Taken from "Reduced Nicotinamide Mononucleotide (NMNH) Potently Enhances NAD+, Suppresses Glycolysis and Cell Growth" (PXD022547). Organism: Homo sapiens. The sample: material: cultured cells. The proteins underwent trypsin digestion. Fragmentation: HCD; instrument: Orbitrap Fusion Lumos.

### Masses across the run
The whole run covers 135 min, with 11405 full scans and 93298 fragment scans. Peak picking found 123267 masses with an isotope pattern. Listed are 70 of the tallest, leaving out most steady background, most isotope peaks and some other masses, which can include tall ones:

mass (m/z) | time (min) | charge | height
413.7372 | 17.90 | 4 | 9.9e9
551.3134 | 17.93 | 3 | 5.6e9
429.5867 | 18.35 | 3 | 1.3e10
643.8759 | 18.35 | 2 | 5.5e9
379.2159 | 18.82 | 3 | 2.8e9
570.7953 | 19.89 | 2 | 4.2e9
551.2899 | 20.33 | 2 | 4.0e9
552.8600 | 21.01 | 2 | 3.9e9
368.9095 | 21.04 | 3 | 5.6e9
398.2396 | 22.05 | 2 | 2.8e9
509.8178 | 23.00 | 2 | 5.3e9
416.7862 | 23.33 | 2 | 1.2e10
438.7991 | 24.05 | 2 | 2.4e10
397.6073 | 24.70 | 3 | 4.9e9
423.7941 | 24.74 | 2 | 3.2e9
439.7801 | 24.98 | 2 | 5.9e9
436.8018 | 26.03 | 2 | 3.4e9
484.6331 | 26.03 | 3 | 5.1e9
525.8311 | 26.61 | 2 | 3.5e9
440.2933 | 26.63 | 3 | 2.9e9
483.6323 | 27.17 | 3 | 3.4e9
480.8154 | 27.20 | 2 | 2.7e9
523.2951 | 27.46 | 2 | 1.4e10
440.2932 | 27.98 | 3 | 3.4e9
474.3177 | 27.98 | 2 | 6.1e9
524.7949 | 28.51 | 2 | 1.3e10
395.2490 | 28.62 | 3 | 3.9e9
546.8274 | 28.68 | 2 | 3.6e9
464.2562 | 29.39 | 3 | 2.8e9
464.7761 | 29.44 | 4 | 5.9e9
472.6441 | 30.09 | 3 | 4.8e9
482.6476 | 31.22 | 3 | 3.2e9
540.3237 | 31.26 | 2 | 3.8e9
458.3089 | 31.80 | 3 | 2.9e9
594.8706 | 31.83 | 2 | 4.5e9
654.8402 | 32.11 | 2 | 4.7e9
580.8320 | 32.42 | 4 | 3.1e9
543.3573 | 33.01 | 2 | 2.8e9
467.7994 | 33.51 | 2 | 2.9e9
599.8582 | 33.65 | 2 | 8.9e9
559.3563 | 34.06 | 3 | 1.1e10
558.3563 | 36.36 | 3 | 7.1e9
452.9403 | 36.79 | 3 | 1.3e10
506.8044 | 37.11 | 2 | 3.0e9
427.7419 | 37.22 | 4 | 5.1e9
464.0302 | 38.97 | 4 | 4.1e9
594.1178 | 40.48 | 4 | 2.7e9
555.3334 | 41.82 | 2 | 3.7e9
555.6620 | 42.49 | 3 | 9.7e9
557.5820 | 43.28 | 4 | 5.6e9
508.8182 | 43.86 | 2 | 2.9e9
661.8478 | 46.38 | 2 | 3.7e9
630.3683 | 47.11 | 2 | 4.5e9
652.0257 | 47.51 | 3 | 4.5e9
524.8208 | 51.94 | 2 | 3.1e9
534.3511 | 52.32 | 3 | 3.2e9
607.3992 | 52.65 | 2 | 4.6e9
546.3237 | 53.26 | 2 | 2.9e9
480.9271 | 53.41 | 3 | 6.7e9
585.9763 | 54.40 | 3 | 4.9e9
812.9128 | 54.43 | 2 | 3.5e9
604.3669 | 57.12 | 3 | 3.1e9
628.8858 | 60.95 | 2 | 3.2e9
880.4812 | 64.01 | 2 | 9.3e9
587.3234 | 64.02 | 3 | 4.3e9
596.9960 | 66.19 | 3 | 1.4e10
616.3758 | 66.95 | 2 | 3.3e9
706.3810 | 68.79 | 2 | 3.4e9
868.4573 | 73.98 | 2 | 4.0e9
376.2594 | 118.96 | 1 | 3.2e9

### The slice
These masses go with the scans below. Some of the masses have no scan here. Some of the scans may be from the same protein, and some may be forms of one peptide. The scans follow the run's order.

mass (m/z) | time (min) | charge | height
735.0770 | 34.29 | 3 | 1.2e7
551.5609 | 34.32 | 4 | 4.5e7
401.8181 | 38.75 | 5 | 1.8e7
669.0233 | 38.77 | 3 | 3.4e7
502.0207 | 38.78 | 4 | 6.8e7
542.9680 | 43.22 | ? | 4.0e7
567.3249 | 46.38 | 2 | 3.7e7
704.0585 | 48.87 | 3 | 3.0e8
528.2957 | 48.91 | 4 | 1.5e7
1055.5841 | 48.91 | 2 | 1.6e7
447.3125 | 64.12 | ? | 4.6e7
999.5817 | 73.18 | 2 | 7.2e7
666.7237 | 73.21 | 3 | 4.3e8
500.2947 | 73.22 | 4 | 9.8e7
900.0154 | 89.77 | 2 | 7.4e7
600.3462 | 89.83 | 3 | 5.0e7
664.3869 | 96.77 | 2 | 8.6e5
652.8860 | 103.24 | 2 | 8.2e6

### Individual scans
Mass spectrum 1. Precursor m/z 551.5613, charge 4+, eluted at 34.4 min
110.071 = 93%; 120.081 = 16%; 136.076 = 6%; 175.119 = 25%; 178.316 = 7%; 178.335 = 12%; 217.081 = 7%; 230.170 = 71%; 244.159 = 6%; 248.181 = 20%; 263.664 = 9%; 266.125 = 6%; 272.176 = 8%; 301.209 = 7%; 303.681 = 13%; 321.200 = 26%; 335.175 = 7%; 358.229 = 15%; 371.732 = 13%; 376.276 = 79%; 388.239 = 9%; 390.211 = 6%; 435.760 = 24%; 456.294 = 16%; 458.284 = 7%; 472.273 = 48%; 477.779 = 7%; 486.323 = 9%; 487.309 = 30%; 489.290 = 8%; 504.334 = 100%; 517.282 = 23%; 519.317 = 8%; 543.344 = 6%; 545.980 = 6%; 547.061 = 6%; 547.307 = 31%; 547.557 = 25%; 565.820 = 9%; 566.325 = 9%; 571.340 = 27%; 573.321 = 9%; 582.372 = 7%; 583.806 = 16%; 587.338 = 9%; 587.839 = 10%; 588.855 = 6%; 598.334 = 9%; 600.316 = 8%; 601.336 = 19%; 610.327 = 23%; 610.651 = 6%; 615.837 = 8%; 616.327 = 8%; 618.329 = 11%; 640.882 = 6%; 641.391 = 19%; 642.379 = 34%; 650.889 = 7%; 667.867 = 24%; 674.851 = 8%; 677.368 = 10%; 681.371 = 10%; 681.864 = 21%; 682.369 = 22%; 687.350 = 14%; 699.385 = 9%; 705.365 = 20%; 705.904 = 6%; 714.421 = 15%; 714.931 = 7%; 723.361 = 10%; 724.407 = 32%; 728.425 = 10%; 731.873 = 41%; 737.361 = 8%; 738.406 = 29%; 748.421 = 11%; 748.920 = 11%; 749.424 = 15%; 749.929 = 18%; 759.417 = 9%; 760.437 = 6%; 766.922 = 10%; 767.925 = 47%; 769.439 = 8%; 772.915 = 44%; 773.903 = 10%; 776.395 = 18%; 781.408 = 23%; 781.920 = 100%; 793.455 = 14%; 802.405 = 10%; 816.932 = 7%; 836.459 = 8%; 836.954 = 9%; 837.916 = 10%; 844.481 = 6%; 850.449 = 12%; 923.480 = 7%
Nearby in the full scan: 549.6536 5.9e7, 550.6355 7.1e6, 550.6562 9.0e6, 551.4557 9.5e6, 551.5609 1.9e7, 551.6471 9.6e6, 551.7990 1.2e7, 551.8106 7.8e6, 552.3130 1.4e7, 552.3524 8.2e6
Matched peaks: immonium H (110.071), immonium F (120.081), internal SE (217.081), intact tag (230.170), y2-NH3^2 (244.159), internal HQ (266.125), b1 (301.209), y3^2 (321.200), y1 (376.276), b2 (388.239), y2-H2O (486.323), y2-NH3 (487.309), a3 (489.290), y2 (504.334), b3 (517.282), y7^2 (519.317), precursor-H2O^4 (547.061), precursor-NH3^4 (547.307), precursor-NH3^4 iso1 (547.557), b9^2 (583.806), y8-NH3^2 (588.855), b4-H2O (600.316), b4 (618.329), y9^2 (640.882), y3 (641.391), a5 (677.368), b11^2 (681.864), b11^2 iso1 (682.369), b5-H2O (687.350), b5 (705.365), y10-NH3^2 (705.904), y10^2 (714.421), y4 (728.425), b12^2 (738.406), y11^2 (749.929), b13-H2O^2 (772.915), b6 (776.395), b13^2 (781.920), y12^2 (793.455), b14^2 (850.449), b7 (923.480)
Peptide call: (tmt)-ASETSAFSRPVLSHQK(tmt) [99%]

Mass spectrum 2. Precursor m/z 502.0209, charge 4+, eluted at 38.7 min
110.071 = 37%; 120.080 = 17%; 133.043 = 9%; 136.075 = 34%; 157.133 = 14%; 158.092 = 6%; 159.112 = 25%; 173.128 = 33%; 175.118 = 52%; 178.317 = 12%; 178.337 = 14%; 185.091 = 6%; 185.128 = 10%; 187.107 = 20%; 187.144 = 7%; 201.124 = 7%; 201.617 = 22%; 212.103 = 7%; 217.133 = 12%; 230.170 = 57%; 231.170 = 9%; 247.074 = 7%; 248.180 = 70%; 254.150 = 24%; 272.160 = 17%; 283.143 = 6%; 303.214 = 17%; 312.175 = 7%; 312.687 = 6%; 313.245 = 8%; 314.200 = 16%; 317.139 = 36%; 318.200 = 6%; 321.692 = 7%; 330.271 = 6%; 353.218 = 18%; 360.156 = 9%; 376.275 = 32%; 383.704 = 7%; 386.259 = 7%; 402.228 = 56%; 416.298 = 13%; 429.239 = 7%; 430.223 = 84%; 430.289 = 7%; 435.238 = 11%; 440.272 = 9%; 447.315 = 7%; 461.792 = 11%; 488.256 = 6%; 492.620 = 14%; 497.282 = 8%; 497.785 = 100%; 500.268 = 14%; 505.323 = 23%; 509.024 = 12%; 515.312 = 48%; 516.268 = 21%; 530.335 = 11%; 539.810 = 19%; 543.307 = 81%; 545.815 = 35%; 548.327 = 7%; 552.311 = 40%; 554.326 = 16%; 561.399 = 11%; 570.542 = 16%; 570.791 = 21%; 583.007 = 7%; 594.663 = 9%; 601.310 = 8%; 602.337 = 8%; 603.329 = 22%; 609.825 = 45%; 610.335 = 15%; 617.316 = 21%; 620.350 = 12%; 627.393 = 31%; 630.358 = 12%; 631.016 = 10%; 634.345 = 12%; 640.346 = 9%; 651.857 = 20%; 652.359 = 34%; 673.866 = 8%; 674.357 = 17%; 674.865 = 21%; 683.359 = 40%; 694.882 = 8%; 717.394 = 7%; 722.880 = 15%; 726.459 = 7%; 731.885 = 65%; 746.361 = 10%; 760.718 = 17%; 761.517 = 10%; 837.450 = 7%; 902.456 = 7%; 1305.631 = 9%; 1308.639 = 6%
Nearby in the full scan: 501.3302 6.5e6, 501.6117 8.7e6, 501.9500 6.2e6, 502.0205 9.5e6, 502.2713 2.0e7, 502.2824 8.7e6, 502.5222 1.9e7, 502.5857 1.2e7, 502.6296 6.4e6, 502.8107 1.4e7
Matched peaks: immonium H (110.071), immonium F (120.080), immonium C(cam) (133.043), y1-NH3 (158.092), y1 (175.118), intact tag (230.170), intact tag iso1 (231.170), b4^2 (272.160), y2 (312.175), b2 (317.139), internal PFD (360.156), a3 (402.228), b3 (430.223), y10^3 (488.256), a4 (515.312), y4 (516.268), b4 (543.307), y7^2 (552.311), y8-NH3^2 (601.310), internal DK(tmt)E (602.337), y8^2 (609.825), y5 (617.316), b8^2 (630.358), y9-H2O^2 (674.357), y9-H2O^2 iso1 (674.865), y9^2 (683.359), b9^2 (694.882), y10-H2O^2 (722.880), y10^2 (731.885), y6 (746.361), b7 (902.456)
Peptide call: RC(cam)ILPFDK(tmt)ETGFHR [99%]

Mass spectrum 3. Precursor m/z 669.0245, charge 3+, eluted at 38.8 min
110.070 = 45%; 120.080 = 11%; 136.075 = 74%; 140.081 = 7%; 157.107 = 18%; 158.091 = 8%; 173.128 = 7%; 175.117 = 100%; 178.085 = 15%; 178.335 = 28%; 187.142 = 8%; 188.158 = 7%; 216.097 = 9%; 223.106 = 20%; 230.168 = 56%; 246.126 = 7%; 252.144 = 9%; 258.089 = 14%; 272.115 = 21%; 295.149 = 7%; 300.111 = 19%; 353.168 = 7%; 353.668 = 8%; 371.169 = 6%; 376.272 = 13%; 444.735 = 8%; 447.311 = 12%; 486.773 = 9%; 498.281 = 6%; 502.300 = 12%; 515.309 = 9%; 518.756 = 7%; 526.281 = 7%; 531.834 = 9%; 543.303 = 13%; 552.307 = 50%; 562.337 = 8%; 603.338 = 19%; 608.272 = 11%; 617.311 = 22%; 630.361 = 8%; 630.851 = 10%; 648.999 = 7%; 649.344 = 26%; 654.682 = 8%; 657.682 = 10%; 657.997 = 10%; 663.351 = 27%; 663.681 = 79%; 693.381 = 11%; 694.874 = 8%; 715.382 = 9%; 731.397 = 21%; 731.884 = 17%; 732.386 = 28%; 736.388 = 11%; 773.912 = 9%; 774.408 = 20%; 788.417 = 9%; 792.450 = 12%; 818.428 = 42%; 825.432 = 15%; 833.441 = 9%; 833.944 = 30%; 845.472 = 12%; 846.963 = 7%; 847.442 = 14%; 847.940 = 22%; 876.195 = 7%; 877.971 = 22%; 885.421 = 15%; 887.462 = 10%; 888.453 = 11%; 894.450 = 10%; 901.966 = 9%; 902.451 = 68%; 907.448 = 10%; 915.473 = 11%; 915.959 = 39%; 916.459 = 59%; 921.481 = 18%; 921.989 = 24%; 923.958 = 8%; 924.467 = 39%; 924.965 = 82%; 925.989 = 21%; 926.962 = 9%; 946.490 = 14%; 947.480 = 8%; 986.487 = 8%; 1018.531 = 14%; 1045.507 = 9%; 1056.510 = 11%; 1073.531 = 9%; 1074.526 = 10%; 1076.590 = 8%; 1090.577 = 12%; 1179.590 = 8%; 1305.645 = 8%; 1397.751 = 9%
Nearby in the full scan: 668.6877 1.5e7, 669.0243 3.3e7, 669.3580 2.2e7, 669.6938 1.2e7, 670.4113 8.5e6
Same neutral mass as scan 2, in a different charge state and at about the same time. Shared peaks include that scan's b4, b7, b8^2, b9^2, y1, y5, y7^2 and y10^2.
Matched peaks: immonium H (110.070), immonium F (120.080), y1-H2O (157.107), y1-NH3 (158.091), y1 (175.117), intact tag (230.168), y2-NH3 (295.149), b2-NH3 (300.111), a4 (515.309), b4-NH3 (526.281), b4 (543.303), y7^2 (552.307), y5 (617.311), b8^2 (630.361), precursor-NH3^3 (663.351), b9^2 (694.874), y10^2 (731.884), y10^2 iso1 (732.386), b10-H2O^2 (736.388), b11^2 (773.912), y11^2 (788.417), b12^2 (847.442), b12^2 iso1 (847.940), b7-NH3 (885.421), b7 (902.451), b13-NH3^2 (907.448), b13^2 (915.959), y13-NH3^2 (916.459), y13^2 (924.965)
Peptide call: RC(cam)ILPFDK(tmt)ETGFHR [99%]

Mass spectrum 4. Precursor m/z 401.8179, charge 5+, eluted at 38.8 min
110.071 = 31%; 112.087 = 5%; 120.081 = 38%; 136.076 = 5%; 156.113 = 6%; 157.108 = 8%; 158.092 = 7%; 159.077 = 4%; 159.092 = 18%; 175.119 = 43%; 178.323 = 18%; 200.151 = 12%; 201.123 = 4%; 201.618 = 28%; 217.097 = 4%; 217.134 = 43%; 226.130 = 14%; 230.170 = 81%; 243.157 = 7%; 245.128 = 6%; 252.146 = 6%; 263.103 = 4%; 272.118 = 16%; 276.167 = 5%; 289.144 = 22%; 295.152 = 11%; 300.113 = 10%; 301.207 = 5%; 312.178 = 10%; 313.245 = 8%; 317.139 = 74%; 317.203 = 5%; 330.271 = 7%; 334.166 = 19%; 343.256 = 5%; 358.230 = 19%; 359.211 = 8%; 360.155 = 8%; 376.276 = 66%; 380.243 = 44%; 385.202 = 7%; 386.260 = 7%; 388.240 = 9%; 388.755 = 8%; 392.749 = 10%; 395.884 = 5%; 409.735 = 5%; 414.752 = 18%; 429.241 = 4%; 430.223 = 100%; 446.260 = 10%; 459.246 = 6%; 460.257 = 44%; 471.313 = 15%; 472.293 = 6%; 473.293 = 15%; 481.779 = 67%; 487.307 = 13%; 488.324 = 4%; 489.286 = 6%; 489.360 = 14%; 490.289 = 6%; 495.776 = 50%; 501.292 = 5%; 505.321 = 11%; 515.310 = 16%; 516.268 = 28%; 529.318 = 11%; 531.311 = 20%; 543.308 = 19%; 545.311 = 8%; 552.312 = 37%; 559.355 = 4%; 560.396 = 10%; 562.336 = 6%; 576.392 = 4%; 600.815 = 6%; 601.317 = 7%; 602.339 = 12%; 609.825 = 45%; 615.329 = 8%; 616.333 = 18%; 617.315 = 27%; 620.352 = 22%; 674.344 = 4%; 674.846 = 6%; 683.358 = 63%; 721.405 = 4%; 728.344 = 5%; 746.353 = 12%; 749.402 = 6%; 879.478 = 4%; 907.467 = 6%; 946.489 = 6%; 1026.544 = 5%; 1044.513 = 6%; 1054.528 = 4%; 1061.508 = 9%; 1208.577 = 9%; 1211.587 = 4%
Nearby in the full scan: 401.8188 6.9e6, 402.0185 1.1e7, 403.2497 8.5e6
The same neutral mass as scan 2, at another charge and at about the same time. The peaks in common include that scan's y1, y2, y4, y5, y6, y7^2, y8^2 and y9^2.
Matched peaks: immonium H (110.071), immonium R-NH3 (112.087), immonium F (120.081), y1-H2O (157.108), y1-NH3 (158.092), y1 (175.119), intact tag (230.170), a2 (289.144), y2-NH3 (295.152), b2-NH3 (300.113), y2 (312.178), b2 (317.139), internal PFD (360.155), b3 (430.223), y3 (459.246), a4 (515.310), y4 (516.268), b4 (543.308), y7^2 (552.312), y8-H2O^2 (600.815), y8-NH3^2 (601.317), internal DK(tmt)E (602.339), y8^2 (609.825), y5 (617.315), y9-NH3^2 (674.846), y9^2 (683.358), y6-H2O (728.344), y6 (746.353), internal FDK(tmt)E (749.402), b13-NH3^2 (907.467)
Peptide call: RC(cam)ILPFDK(tmt)ETGFHR [99%]

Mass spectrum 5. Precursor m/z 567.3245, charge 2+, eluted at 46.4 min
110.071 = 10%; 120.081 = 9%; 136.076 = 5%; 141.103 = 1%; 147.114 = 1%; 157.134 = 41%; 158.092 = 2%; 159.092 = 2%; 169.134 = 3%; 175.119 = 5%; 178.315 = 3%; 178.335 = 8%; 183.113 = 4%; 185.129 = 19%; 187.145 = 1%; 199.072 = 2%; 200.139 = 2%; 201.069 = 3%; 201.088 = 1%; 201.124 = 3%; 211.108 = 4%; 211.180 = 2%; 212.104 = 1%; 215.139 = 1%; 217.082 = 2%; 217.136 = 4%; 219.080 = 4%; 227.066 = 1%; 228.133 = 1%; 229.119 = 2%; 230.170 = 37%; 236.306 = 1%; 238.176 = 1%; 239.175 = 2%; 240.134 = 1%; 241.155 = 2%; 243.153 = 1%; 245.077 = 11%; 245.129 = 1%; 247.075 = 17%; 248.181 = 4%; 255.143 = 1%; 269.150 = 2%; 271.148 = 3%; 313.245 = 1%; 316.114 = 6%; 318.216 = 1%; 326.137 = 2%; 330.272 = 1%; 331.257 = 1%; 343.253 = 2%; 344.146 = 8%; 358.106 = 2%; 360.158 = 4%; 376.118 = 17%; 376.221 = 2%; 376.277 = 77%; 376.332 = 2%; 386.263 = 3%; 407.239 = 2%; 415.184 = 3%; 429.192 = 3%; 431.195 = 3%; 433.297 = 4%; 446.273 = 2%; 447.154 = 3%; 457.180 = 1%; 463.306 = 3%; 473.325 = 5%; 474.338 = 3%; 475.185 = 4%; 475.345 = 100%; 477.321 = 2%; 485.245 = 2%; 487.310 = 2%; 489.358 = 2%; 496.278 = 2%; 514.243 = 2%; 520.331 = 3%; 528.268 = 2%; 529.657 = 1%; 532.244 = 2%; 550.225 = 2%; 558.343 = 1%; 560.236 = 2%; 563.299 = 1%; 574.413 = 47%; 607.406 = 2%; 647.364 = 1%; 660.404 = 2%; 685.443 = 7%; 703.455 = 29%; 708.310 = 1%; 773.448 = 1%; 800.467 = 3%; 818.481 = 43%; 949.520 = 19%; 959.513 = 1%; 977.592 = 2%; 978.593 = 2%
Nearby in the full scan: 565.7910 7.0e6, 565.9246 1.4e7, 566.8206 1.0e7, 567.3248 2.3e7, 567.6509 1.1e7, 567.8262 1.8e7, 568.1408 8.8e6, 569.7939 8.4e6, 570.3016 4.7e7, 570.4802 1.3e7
Matched peaks: a2 (157.134), b2 (185.129), internal EV-CO (201.124), internal EV-H2O (211.108), internal DE-CO (217.082), internal LM-CO (217.136), internal MD-CO (219.080), internal DE-H2O (227.066), internal EV (229.119), intact tag (230.170), internal DE (245.077), internal LM (245.129), internal MD (247.075), internal DEV-H2O (326.137), internal DEV (344.146), internal MDE-H2O (358.106), internal LMD (360.158), internal MDE (376.118), y1 (376.277), b4 (431.195), internal MDEV (475.185), y2 (475.345), a5 (532.244), b5 (560.236), y3 (574.413), y4-H2O (685.443), y4 (703.455), y5-H2O (800.467), y5 (818.481), y6 (949.520)
Peptide call: ALMDEVVK(tmt) [99%]

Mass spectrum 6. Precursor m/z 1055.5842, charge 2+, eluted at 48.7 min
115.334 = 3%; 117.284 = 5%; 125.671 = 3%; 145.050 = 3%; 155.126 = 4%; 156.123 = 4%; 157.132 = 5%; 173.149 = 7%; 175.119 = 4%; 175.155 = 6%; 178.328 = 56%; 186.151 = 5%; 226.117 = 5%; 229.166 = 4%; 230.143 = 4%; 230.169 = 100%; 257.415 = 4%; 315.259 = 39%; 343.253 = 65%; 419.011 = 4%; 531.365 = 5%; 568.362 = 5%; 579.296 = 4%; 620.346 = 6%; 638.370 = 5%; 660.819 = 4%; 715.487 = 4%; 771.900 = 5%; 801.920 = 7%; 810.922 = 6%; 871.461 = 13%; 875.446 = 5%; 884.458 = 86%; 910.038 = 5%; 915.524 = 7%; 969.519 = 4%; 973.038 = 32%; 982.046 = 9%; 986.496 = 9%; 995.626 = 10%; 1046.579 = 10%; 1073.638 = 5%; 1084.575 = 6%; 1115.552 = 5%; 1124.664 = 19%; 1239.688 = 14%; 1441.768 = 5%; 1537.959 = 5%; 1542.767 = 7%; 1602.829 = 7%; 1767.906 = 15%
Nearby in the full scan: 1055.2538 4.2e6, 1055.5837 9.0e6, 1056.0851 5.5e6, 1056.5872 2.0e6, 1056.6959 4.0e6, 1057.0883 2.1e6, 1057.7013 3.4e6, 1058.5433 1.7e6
Matched peaks: internal PQ (226.117), intact tag (230.169), a1 (315.259), b1 (343.253), b3 (568.362), y6^2 (620.346), y3 (638.370), y9^2 (771.900), b6 (871.461), y11-H2O^2 (875.446), y11^2 (884.458), b10^2 (915.524), b11^2 (973.038), b7 (986.496), y4 (995.626), precursor-H2O^2 (1046.579), b8 (1115.552), y5 (1124.664), y6 (1239.688), y8 (1441.768), y11 (1767.906)
Peptide call: (tmt)-LPQTSDDEK(tmt)K(tmt)DF [99%]

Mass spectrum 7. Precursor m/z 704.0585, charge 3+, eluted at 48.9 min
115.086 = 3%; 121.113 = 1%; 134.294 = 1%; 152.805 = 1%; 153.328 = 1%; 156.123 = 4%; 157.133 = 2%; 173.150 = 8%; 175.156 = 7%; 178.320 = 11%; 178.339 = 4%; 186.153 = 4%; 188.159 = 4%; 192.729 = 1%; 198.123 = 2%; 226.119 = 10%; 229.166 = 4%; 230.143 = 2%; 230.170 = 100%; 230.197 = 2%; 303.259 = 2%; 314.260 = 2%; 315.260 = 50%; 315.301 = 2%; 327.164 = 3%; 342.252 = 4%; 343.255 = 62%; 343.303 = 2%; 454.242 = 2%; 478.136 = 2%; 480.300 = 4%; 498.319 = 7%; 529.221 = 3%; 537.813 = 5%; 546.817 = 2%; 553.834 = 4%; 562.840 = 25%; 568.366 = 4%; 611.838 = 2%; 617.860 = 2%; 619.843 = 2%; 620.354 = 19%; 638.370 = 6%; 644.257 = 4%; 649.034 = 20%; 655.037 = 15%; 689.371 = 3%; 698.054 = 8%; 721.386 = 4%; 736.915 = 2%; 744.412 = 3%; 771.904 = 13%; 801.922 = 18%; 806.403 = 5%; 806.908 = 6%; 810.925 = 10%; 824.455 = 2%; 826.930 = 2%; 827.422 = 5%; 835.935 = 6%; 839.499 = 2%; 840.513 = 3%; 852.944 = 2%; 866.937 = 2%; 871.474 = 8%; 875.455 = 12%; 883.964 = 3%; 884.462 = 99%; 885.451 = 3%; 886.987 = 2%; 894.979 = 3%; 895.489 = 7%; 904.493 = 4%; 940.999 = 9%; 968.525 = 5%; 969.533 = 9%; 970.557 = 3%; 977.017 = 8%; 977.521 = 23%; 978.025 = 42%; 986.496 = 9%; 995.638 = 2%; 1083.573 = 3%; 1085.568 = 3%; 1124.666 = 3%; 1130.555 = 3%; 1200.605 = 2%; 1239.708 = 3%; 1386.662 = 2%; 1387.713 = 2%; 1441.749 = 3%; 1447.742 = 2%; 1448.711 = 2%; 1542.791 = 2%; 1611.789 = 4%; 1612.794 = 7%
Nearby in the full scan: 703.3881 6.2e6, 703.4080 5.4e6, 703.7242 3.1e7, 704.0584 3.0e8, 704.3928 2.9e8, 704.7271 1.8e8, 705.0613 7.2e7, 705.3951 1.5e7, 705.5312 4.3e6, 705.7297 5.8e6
Same neutral mass as scan 6, at another charge and at about the same time. Shared peaks include scan 6's y3, y4, y5, y6, y6^2, y8, y9^2 and y11^2.
Matched peaks: internal PQ-CO (198.123), internal PQ (226.119), intact tag (230.170), a1 (315.260), internal PQT (327.164), b1 (343.255), y4^2 (498.319), y5-H2O^2 (553.834), y5^2 (562.840), b3 (568.366), y6-NH3^2 (611.838), y6^2 (620.354), y3 (638.370), internal PQTSDD (644.257), precursor-H2O^3 (698.054), y8^2 (721.386), b9^2 (736.915), y9^2 (771.904), y10-H2O^2 (826.930), y10-NH3^2 (827.422), y10^2 (835.935), b6 (871.474), y11-H2O^2 (875.455), y11^2 (884.462), b7 (986.496), y4 (995.638), y5 (1124.666), y6 (1239.708), y8 (1441.749), y9 (1542.791)
Peptide call: (tmt)-LPQTSDDEK(tmt)K(tmt)DF [99%]

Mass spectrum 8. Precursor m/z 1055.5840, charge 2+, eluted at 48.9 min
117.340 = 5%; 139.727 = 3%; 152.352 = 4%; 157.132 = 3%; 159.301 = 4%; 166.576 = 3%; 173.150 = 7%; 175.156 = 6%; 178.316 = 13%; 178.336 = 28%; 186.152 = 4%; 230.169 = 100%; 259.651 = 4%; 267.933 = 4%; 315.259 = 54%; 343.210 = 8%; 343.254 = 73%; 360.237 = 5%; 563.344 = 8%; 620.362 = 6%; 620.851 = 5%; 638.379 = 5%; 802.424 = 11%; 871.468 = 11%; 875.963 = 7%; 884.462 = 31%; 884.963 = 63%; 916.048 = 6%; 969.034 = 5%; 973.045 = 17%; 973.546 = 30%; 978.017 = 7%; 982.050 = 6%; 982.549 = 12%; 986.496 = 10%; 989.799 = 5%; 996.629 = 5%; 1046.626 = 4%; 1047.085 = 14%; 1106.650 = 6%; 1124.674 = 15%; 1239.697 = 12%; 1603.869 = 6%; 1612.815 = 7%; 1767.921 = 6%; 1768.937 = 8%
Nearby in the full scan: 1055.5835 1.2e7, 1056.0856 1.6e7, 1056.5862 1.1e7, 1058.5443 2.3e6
The same neutral mass as scan 7, at another charge and at about the same time. The peaks in common include that scan's b1, b6, b7, y3, y5, y6, y6^2 and y11^2.
Matched peaks: intact tag (230.169), a1 (315.259), b1 (343.254), y6^2 (620.362), y3 (638.379), b6 (871.468), y11-NH3^2 (875.963), y11^2 (884.462), y11^2 iso1 (884.963), b11^2 (973.045), b11^2 iso1 (973.546), b7 (986.496), precursor-NH3^2 (1047.085), y5-H2O (1106.650), y5 (1124.674), y6 (1239.697), y11 (1767.921), y11 iso1 (1768.937)
Peptide call: (tmt)-LPQTSDDEK(tmt)K(tmt)DF [90%]

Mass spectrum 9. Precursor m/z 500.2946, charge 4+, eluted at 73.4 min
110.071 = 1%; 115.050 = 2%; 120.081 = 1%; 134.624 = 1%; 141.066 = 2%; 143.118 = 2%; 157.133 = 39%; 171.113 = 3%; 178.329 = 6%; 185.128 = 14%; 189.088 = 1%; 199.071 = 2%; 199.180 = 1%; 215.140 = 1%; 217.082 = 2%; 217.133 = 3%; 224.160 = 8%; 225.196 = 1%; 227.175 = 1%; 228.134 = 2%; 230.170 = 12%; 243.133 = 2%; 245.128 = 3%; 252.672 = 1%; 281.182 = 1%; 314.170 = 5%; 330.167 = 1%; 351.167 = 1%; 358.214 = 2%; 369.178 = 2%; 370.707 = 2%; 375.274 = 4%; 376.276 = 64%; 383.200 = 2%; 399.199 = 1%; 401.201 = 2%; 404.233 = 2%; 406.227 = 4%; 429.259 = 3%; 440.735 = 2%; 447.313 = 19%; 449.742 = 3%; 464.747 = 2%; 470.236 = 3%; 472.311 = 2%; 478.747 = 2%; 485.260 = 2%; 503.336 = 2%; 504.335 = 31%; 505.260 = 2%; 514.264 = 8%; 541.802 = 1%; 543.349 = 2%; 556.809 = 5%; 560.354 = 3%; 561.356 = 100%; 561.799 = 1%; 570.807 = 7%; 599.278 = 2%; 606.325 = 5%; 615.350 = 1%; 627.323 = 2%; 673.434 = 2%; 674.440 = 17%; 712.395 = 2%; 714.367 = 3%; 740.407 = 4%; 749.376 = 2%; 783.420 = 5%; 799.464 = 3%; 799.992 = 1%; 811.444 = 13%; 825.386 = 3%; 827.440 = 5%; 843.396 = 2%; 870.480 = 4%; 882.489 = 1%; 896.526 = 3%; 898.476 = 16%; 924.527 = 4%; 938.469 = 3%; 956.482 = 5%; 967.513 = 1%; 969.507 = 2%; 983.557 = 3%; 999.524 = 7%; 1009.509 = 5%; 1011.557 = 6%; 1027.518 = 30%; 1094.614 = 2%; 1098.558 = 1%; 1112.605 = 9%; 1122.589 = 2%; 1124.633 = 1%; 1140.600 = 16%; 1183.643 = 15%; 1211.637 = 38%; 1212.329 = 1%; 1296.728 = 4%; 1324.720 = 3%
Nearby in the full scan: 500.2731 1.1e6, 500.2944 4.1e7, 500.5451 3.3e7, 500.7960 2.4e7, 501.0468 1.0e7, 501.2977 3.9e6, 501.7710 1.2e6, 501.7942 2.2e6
Matched peaks: internal GG (115.050), immonium F (120.081), internal LG-CO (143.118), a2 (157.133), internal LG (171.113), b2 (185.128), internal ES-CO (189.088), internal ES-H2O (199.071), internal IL-CO (199.180), internal LE-CO (215.140), internal ES (217.082), internal PF-CO (217.133), y2^2 (224.160), internal IL (227.175), internal LGG (228.134), intact tag (230.170), internal LE (243.133), internal PF (245.128), y3^2 (252.672), y4^2 (281.182), b3 (314.170), internal LES (330.167), internal PFL (358.214), y1 (376.276), b4 (401.201), y2 (447.313), internal SPER (470.236), y3 (504.335), b9-H2O^2 (505.260), b9^2 (514.264), y4-H2O (543.349), y4 (561.356), b10-H2O^2 (561.799), b10^2 (570.807), b11^2 (606.325), internal PERPF (627.323), y5 (674.440), internal PERPFL (740.407), a9 (999.524), b9-H2O (1009.509), b9 (1027.518), a10 (1112.605), b10-H2O (1122.589), b10 (1140.600), a11 (1183.643), b11 (1211.637), a12 (1296.728), b12 (1324.720)
Peptide call: ALESPERPFLAILGGAK(tmt) [99%]

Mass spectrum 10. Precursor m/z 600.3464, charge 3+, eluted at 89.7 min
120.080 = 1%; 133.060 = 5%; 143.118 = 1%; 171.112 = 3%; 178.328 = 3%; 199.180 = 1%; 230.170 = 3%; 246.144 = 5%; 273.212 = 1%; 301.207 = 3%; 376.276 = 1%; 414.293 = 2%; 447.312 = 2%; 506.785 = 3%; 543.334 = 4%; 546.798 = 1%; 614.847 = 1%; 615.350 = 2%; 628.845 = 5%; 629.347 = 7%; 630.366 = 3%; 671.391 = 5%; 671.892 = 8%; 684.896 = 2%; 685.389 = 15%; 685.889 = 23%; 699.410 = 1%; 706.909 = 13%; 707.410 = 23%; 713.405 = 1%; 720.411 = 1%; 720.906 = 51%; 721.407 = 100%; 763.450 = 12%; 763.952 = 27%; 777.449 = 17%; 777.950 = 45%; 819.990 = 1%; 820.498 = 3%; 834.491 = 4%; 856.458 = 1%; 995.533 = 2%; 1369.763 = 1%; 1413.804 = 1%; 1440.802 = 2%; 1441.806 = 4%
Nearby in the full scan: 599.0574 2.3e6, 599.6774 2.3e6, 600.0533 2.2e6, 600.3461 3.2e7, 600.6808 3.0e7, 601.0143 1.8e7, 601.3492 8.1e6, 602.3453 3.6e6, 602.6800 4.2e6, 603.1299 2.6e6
Matched peaks: immonium F (120.080), y2 (133.060), intact tag (230.170), y3 (246.144), a1 (273.212), b1 (301.207), b2 (414.293), b7^2 (506.785), b3 (543.334), b8-NH3^2 (546.798), b9^2 (628.845), b9^2 iso1 (629.347), b4 (630.366), b10^2 (685.389), b10^2 iso1 (685.889), b11^2 (720.906), b12^2 (777.449), b6 (856.458), b7-NH3 (995.533), b10 (1369.763), b11 (1440.802)
Peptide call: (tmt)-ALESPERPFLAILGG [99%]

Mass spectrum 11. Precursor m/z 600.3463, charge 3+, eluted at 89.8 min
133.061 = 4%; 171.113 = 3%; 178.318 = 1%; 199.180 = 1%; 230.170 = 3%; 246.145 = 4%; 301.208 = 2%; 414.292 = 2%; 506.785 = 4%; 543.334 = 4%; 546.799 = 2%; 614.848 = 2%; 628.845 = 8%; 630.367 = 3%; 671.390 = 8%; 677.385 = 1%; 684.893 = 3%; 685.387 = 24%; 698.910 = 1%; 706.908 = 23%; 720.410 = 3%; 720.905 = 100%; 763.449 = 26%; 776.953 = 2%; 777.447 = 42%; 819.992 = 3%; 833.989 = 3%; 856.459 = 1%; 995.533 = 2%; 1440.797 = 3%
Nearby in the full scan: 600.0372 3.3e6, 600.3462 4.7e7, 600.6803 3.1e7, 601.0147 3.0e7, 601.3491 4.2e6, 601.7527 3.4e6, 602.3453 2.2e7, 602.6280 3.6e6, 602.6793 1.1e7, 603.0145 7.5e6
Same precursor as scan 10 and at about the same time. Recurring here: scan 10's b7^2, b9^2, b10^2, b11, b11^2, b12^2, y2 and y3.
Matched peaks: y2 (133.061), internal LG (171.113), intact tag (230.170), y3 (246.145), b1 (301.208), b2 (414.292), b7^2 (506.785), b3 (543.334), b8-NH3^2 (546.799), b9^2 (628.845), b4 (630.367), b10^2 (685.387), b11^2 (720.905), b12^2 (777.447), b13^2 (833.989), b6 (856.459), b7-NH3 (995.533), b11 (1440.797)
Peptide call: (tmt)-ALESPERPFLAILGG [99%]

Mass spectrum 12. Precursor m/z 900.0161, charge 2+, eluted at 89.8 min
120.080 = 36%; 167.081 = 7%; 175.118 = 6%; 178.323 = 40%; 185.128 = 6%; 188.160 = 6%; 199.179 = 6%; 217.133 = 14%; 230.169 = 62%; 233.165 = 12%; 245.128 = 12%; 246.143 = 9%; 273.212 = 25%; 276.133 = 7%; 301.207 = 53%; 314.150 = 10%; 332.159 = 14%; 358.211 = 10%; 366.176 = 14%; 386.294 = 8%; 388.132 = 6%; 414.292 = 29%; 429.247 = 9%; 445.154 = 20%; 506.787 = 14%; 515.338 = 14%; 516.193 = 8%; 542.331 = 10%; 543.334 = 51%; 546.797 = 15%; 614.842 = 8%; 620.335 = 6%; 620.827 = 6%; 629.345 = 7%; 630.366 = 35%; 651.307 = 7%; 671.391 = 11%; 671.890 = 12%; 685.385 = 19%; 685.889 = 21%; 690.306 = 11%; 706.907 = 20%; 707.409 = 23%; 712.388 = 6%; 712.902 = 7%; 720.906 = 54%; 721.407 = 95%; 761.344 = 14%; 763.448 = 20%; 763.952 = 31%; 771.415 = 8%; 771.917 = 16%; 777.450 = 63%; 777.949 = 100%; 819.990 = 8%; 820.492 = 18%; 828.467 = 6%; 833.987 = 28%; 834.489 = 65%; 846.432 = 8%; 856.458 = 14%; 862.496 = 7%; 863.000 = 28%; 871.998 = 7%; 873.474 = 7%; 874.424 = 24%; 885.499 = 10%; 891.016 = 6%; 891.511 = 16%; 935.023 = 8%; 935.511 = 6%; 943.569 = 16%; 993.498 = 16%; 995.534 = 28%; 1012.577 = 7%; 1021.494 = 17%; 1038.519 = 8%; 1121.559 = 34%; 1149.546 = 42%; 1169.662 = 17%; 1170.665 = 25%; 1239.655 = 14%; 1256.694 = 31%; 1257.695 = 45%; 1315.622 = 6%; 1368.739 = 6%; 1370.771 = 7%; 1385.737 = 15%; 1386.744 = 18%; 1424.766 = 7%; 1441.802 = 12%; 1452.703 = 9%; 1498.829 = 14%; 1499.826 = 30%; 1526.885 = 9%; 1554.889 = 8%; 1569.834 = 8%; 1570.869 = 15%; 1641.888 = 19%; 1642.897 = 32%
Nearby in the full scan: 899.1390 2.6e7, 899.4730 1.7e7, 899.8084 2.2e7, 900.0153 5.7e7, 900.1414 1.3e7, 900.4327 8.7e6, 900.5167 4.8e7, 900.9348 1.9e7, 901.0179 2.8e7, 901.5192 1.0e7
The same neutral mass as scan 10, at another charge and at about the same time. Recurring here: scan 10's b3, b4, b6, b7^2, b10^2, b11^2, b12^2 and y3.
Matched peaks: immonium F (120.080), intact tag (230.169), y3 (246.143), a1 (273.212), b1 (301.207), internal PFL (358.211), a2 (386.294), b2 (414.292), internal PFLA (429.247), b7^2 (506.787), a3 (515.338), internal PFLAI (542.331), b3 (543.334), b8-NH3^2 (546.797), b9-NH3^2 (620.335), b4 (630.366), b10^2 (685.385), b10^2 iso1 (685.889), b11-NH3^2 (712.388), b11^2 (720.906), b12^2 (777.450), b12^2 iso1 (777.949), a6 (828.467), b13^2 (833.987), b6 (856.458), b14^2 (862.496), precursor-H2O^2 (891.016), precursor-NH3^2 (891.511), y9 (943.569), b7-NH3 (995.534), b7 (1012.577), y11 (1169.662), b9-NH3 (1239.655), b9 (1256.694), b9 iso1 (1257.695), y13 (1385.737), y13 iso1 (1386.744), y14 (1498.829)
Peptide call: (tmt)-ALESPERPFLAILGG [99%]

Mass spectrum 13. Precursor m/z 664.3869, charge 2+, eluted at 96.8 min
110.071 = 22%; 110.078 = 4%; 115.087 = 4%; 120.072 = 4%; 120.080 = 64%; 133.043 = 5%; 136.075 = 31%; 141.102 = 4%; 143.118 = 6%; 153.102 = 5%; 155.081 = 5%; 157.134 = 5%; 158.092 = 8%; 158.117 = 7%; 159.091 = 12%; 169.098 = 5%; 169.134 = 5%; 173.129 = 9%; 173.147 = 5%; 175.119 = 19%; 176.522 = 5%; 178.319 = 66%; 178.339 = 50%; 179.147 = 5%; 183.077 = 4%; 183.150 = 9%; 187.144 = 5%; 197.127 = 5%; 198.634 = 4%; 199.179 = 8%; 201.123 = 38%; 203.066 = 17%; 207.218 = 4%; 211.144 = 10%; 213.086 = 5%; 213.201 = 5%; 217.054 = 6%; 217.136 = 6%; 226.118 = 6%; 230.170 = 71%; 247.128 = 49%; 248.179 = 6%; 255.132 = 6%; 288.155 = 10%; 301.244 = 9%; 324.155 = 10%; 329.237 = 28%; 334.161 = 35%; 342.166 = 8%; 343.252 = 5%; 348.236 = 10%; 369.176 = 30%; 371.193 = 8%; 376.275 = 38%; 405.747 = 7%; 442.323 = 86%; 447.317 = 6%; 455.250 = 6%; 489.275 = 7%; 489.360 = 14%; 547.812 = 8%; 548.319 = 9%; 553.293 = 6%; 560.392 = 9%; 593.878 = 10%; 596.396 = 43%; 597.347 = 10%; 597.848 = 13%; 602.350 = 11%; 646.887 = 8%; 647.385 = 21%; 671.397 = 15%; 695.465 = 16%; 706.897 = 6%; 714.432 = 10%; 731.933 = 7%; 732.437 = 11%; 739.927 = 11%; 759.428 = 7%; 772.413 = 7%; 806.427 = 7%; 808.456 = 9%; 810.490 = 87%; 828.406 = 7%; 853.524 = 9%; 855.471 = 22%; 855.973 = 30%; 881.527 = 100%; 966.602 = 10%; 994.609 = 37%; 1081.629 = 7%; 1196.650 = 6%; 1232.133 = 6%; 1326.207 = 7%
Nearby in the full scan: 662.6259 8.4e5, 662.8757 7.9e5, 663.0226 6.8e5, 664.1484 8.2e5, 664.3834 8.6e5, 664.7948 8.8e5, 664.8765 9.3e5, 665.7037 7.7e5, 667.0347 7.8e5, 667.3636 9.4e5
Matched peaks: intact tag (230.170), y2 (247.128), a1 (301.244), b1 (329.237), y3 (334.161), internal PGVD (369.176), b2 (442.323), internal PGVDAL (553.293), b4 (596.396), b5 (695.465), b6 (810.490), b7 (881.527), b8 (994.609)
Peptide call: (tmt)-VLPGVDALSN(deam)I [98%]

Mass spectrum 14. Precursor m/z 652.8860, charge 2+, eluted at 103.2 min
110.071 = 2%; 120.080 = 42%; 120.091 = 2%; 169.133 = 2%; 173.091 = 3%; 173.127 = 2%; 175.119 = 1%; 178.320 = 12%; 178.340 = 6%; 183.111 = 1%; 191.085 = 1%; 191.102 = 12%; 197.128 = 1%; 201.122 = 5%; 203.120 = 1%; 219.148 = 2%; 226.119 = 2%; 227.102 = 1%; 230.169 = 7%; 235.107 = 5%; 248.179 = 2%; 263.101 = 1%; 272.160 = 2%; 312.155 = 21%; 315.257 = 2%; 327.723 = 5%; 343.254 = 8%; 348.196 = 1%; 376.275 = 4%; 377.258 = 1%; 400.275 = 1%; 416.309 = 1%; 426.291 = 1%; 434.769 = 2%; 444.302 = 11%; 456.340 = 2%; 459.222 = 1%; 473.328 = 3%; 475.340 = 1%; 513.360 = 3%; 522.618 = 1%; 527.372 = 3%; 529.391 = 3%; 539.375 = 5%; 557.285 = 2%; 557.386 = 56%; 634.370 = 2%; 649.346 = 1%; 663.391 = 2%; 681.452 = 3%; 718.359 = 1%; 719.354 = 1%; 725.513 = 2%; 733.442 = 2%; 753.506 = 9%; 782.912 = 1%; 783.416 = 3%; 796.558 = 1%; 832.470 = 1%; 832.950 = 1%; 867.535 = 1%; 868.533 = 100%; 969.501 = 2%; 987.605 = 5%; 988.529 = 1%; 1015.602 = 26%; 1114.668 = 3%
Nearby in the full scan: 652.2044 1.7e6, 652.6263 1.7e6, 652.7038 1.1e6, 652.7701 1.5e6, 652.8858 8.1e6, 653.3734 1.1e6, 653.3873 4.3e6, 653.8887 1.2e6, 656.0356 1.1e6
Matched peaks: immonium F (120.080), internal PV-CO (169.133), y2-H2O (173.091), internal VT-CO (173.127), internal VT-H2O (183.111), y2 (191.102), internal PV (197.128), internal VT (201.122), intact tag (230.169), internal DF-CO (235.107), internal DF (263.101), y3-H2O (272.160), internal PVD (312.155), a1 (315.257), b1 (343.254), a2 (416.309), b2-H2O (426.291), b2 (444.302), internal PVDF (459.222), a3 (529.391), b3-H2O (539.375), b3 (557.386), a5 (725.513), b5 (753.506), b6 (868.533), a7 (987.605), b7 (1015.602), b8 (1114.668)
Peptide call: (tmt)-ITLPVDFVTA [99%]

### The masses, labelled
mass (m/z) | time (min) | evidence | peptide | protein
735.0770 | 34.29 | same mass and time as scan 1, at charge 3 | (tmt)-ASETSAFSRPVLSHQK(tmt) | TTC28
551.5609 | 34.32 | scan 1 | (tmt)-ASETSAFSRPVLSHQK(tmt) | TTC28
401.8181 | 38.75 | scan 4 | RC(cam)ILPFDK(tmt)ETGFHR | SLIRP
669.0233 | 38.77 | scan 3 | RC(cam)ILPFDK(tmt)ETGFHR | SLIRP
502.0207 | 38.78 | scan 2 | RC(cam)ILPFDK(tmt)ETGFHR | SLIRP
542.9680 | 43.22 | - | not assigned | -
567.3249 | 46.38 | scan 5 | ALMDEVVK(tmt) | PGK1
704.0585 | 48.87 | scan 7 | (tmt)-LPQTSDDEK(tmt)K(tmt)DF | SLIRP
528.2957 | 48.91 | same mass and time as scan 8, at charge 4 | (tmt)-LPQTSDDEK(tmt)K(tmt)DF | SLIRP
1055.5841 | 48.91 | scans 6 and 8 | (tmt)-LPQTSDDEK(tmt)K(tmt)DF | SLIRP
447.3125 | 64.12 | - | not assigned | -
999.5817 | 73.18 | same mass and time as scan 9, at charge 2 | ALESPERPFLAILGGAK(tmt) | PGK1
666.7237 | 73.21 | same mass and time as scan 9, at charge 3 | ALESPERPFLAILGGAK(tmt) | PGK1
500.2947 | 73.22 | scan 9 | ALESPERPFLAILGGAK(tmt) | PGK1
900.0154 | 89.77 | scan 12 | (tmt)-ALESPERPFLAILGG | PGK1
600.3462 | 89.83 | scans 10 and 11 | (tmt)-ALESPERPFLAILGG | PGK1
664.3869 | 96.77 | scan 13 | (tmt)-VLPGVDALSN(deam)I | PGK1
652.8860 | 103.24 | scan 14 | (tmt)-ITLPVDFVTA | PGK1

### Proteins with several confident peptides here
- Scans 2, 3, 4, 6, 7 and 8: 2 peptides of SRA stem-loop-interacting RNA-binding protein, mitochondrial (SLIRP, Q9GZT3). These scans cover residues 47-60 and 98-109 of its 109 residues.
- Scans 5, 9, 10, 11, 12, 13 and 14: 5 peptides of Phosphoglycerate kinase 1 (PGK1, P00558). These scans cover residues 200-216, 280-289, 354-361 and 407-417 of its 417 residues.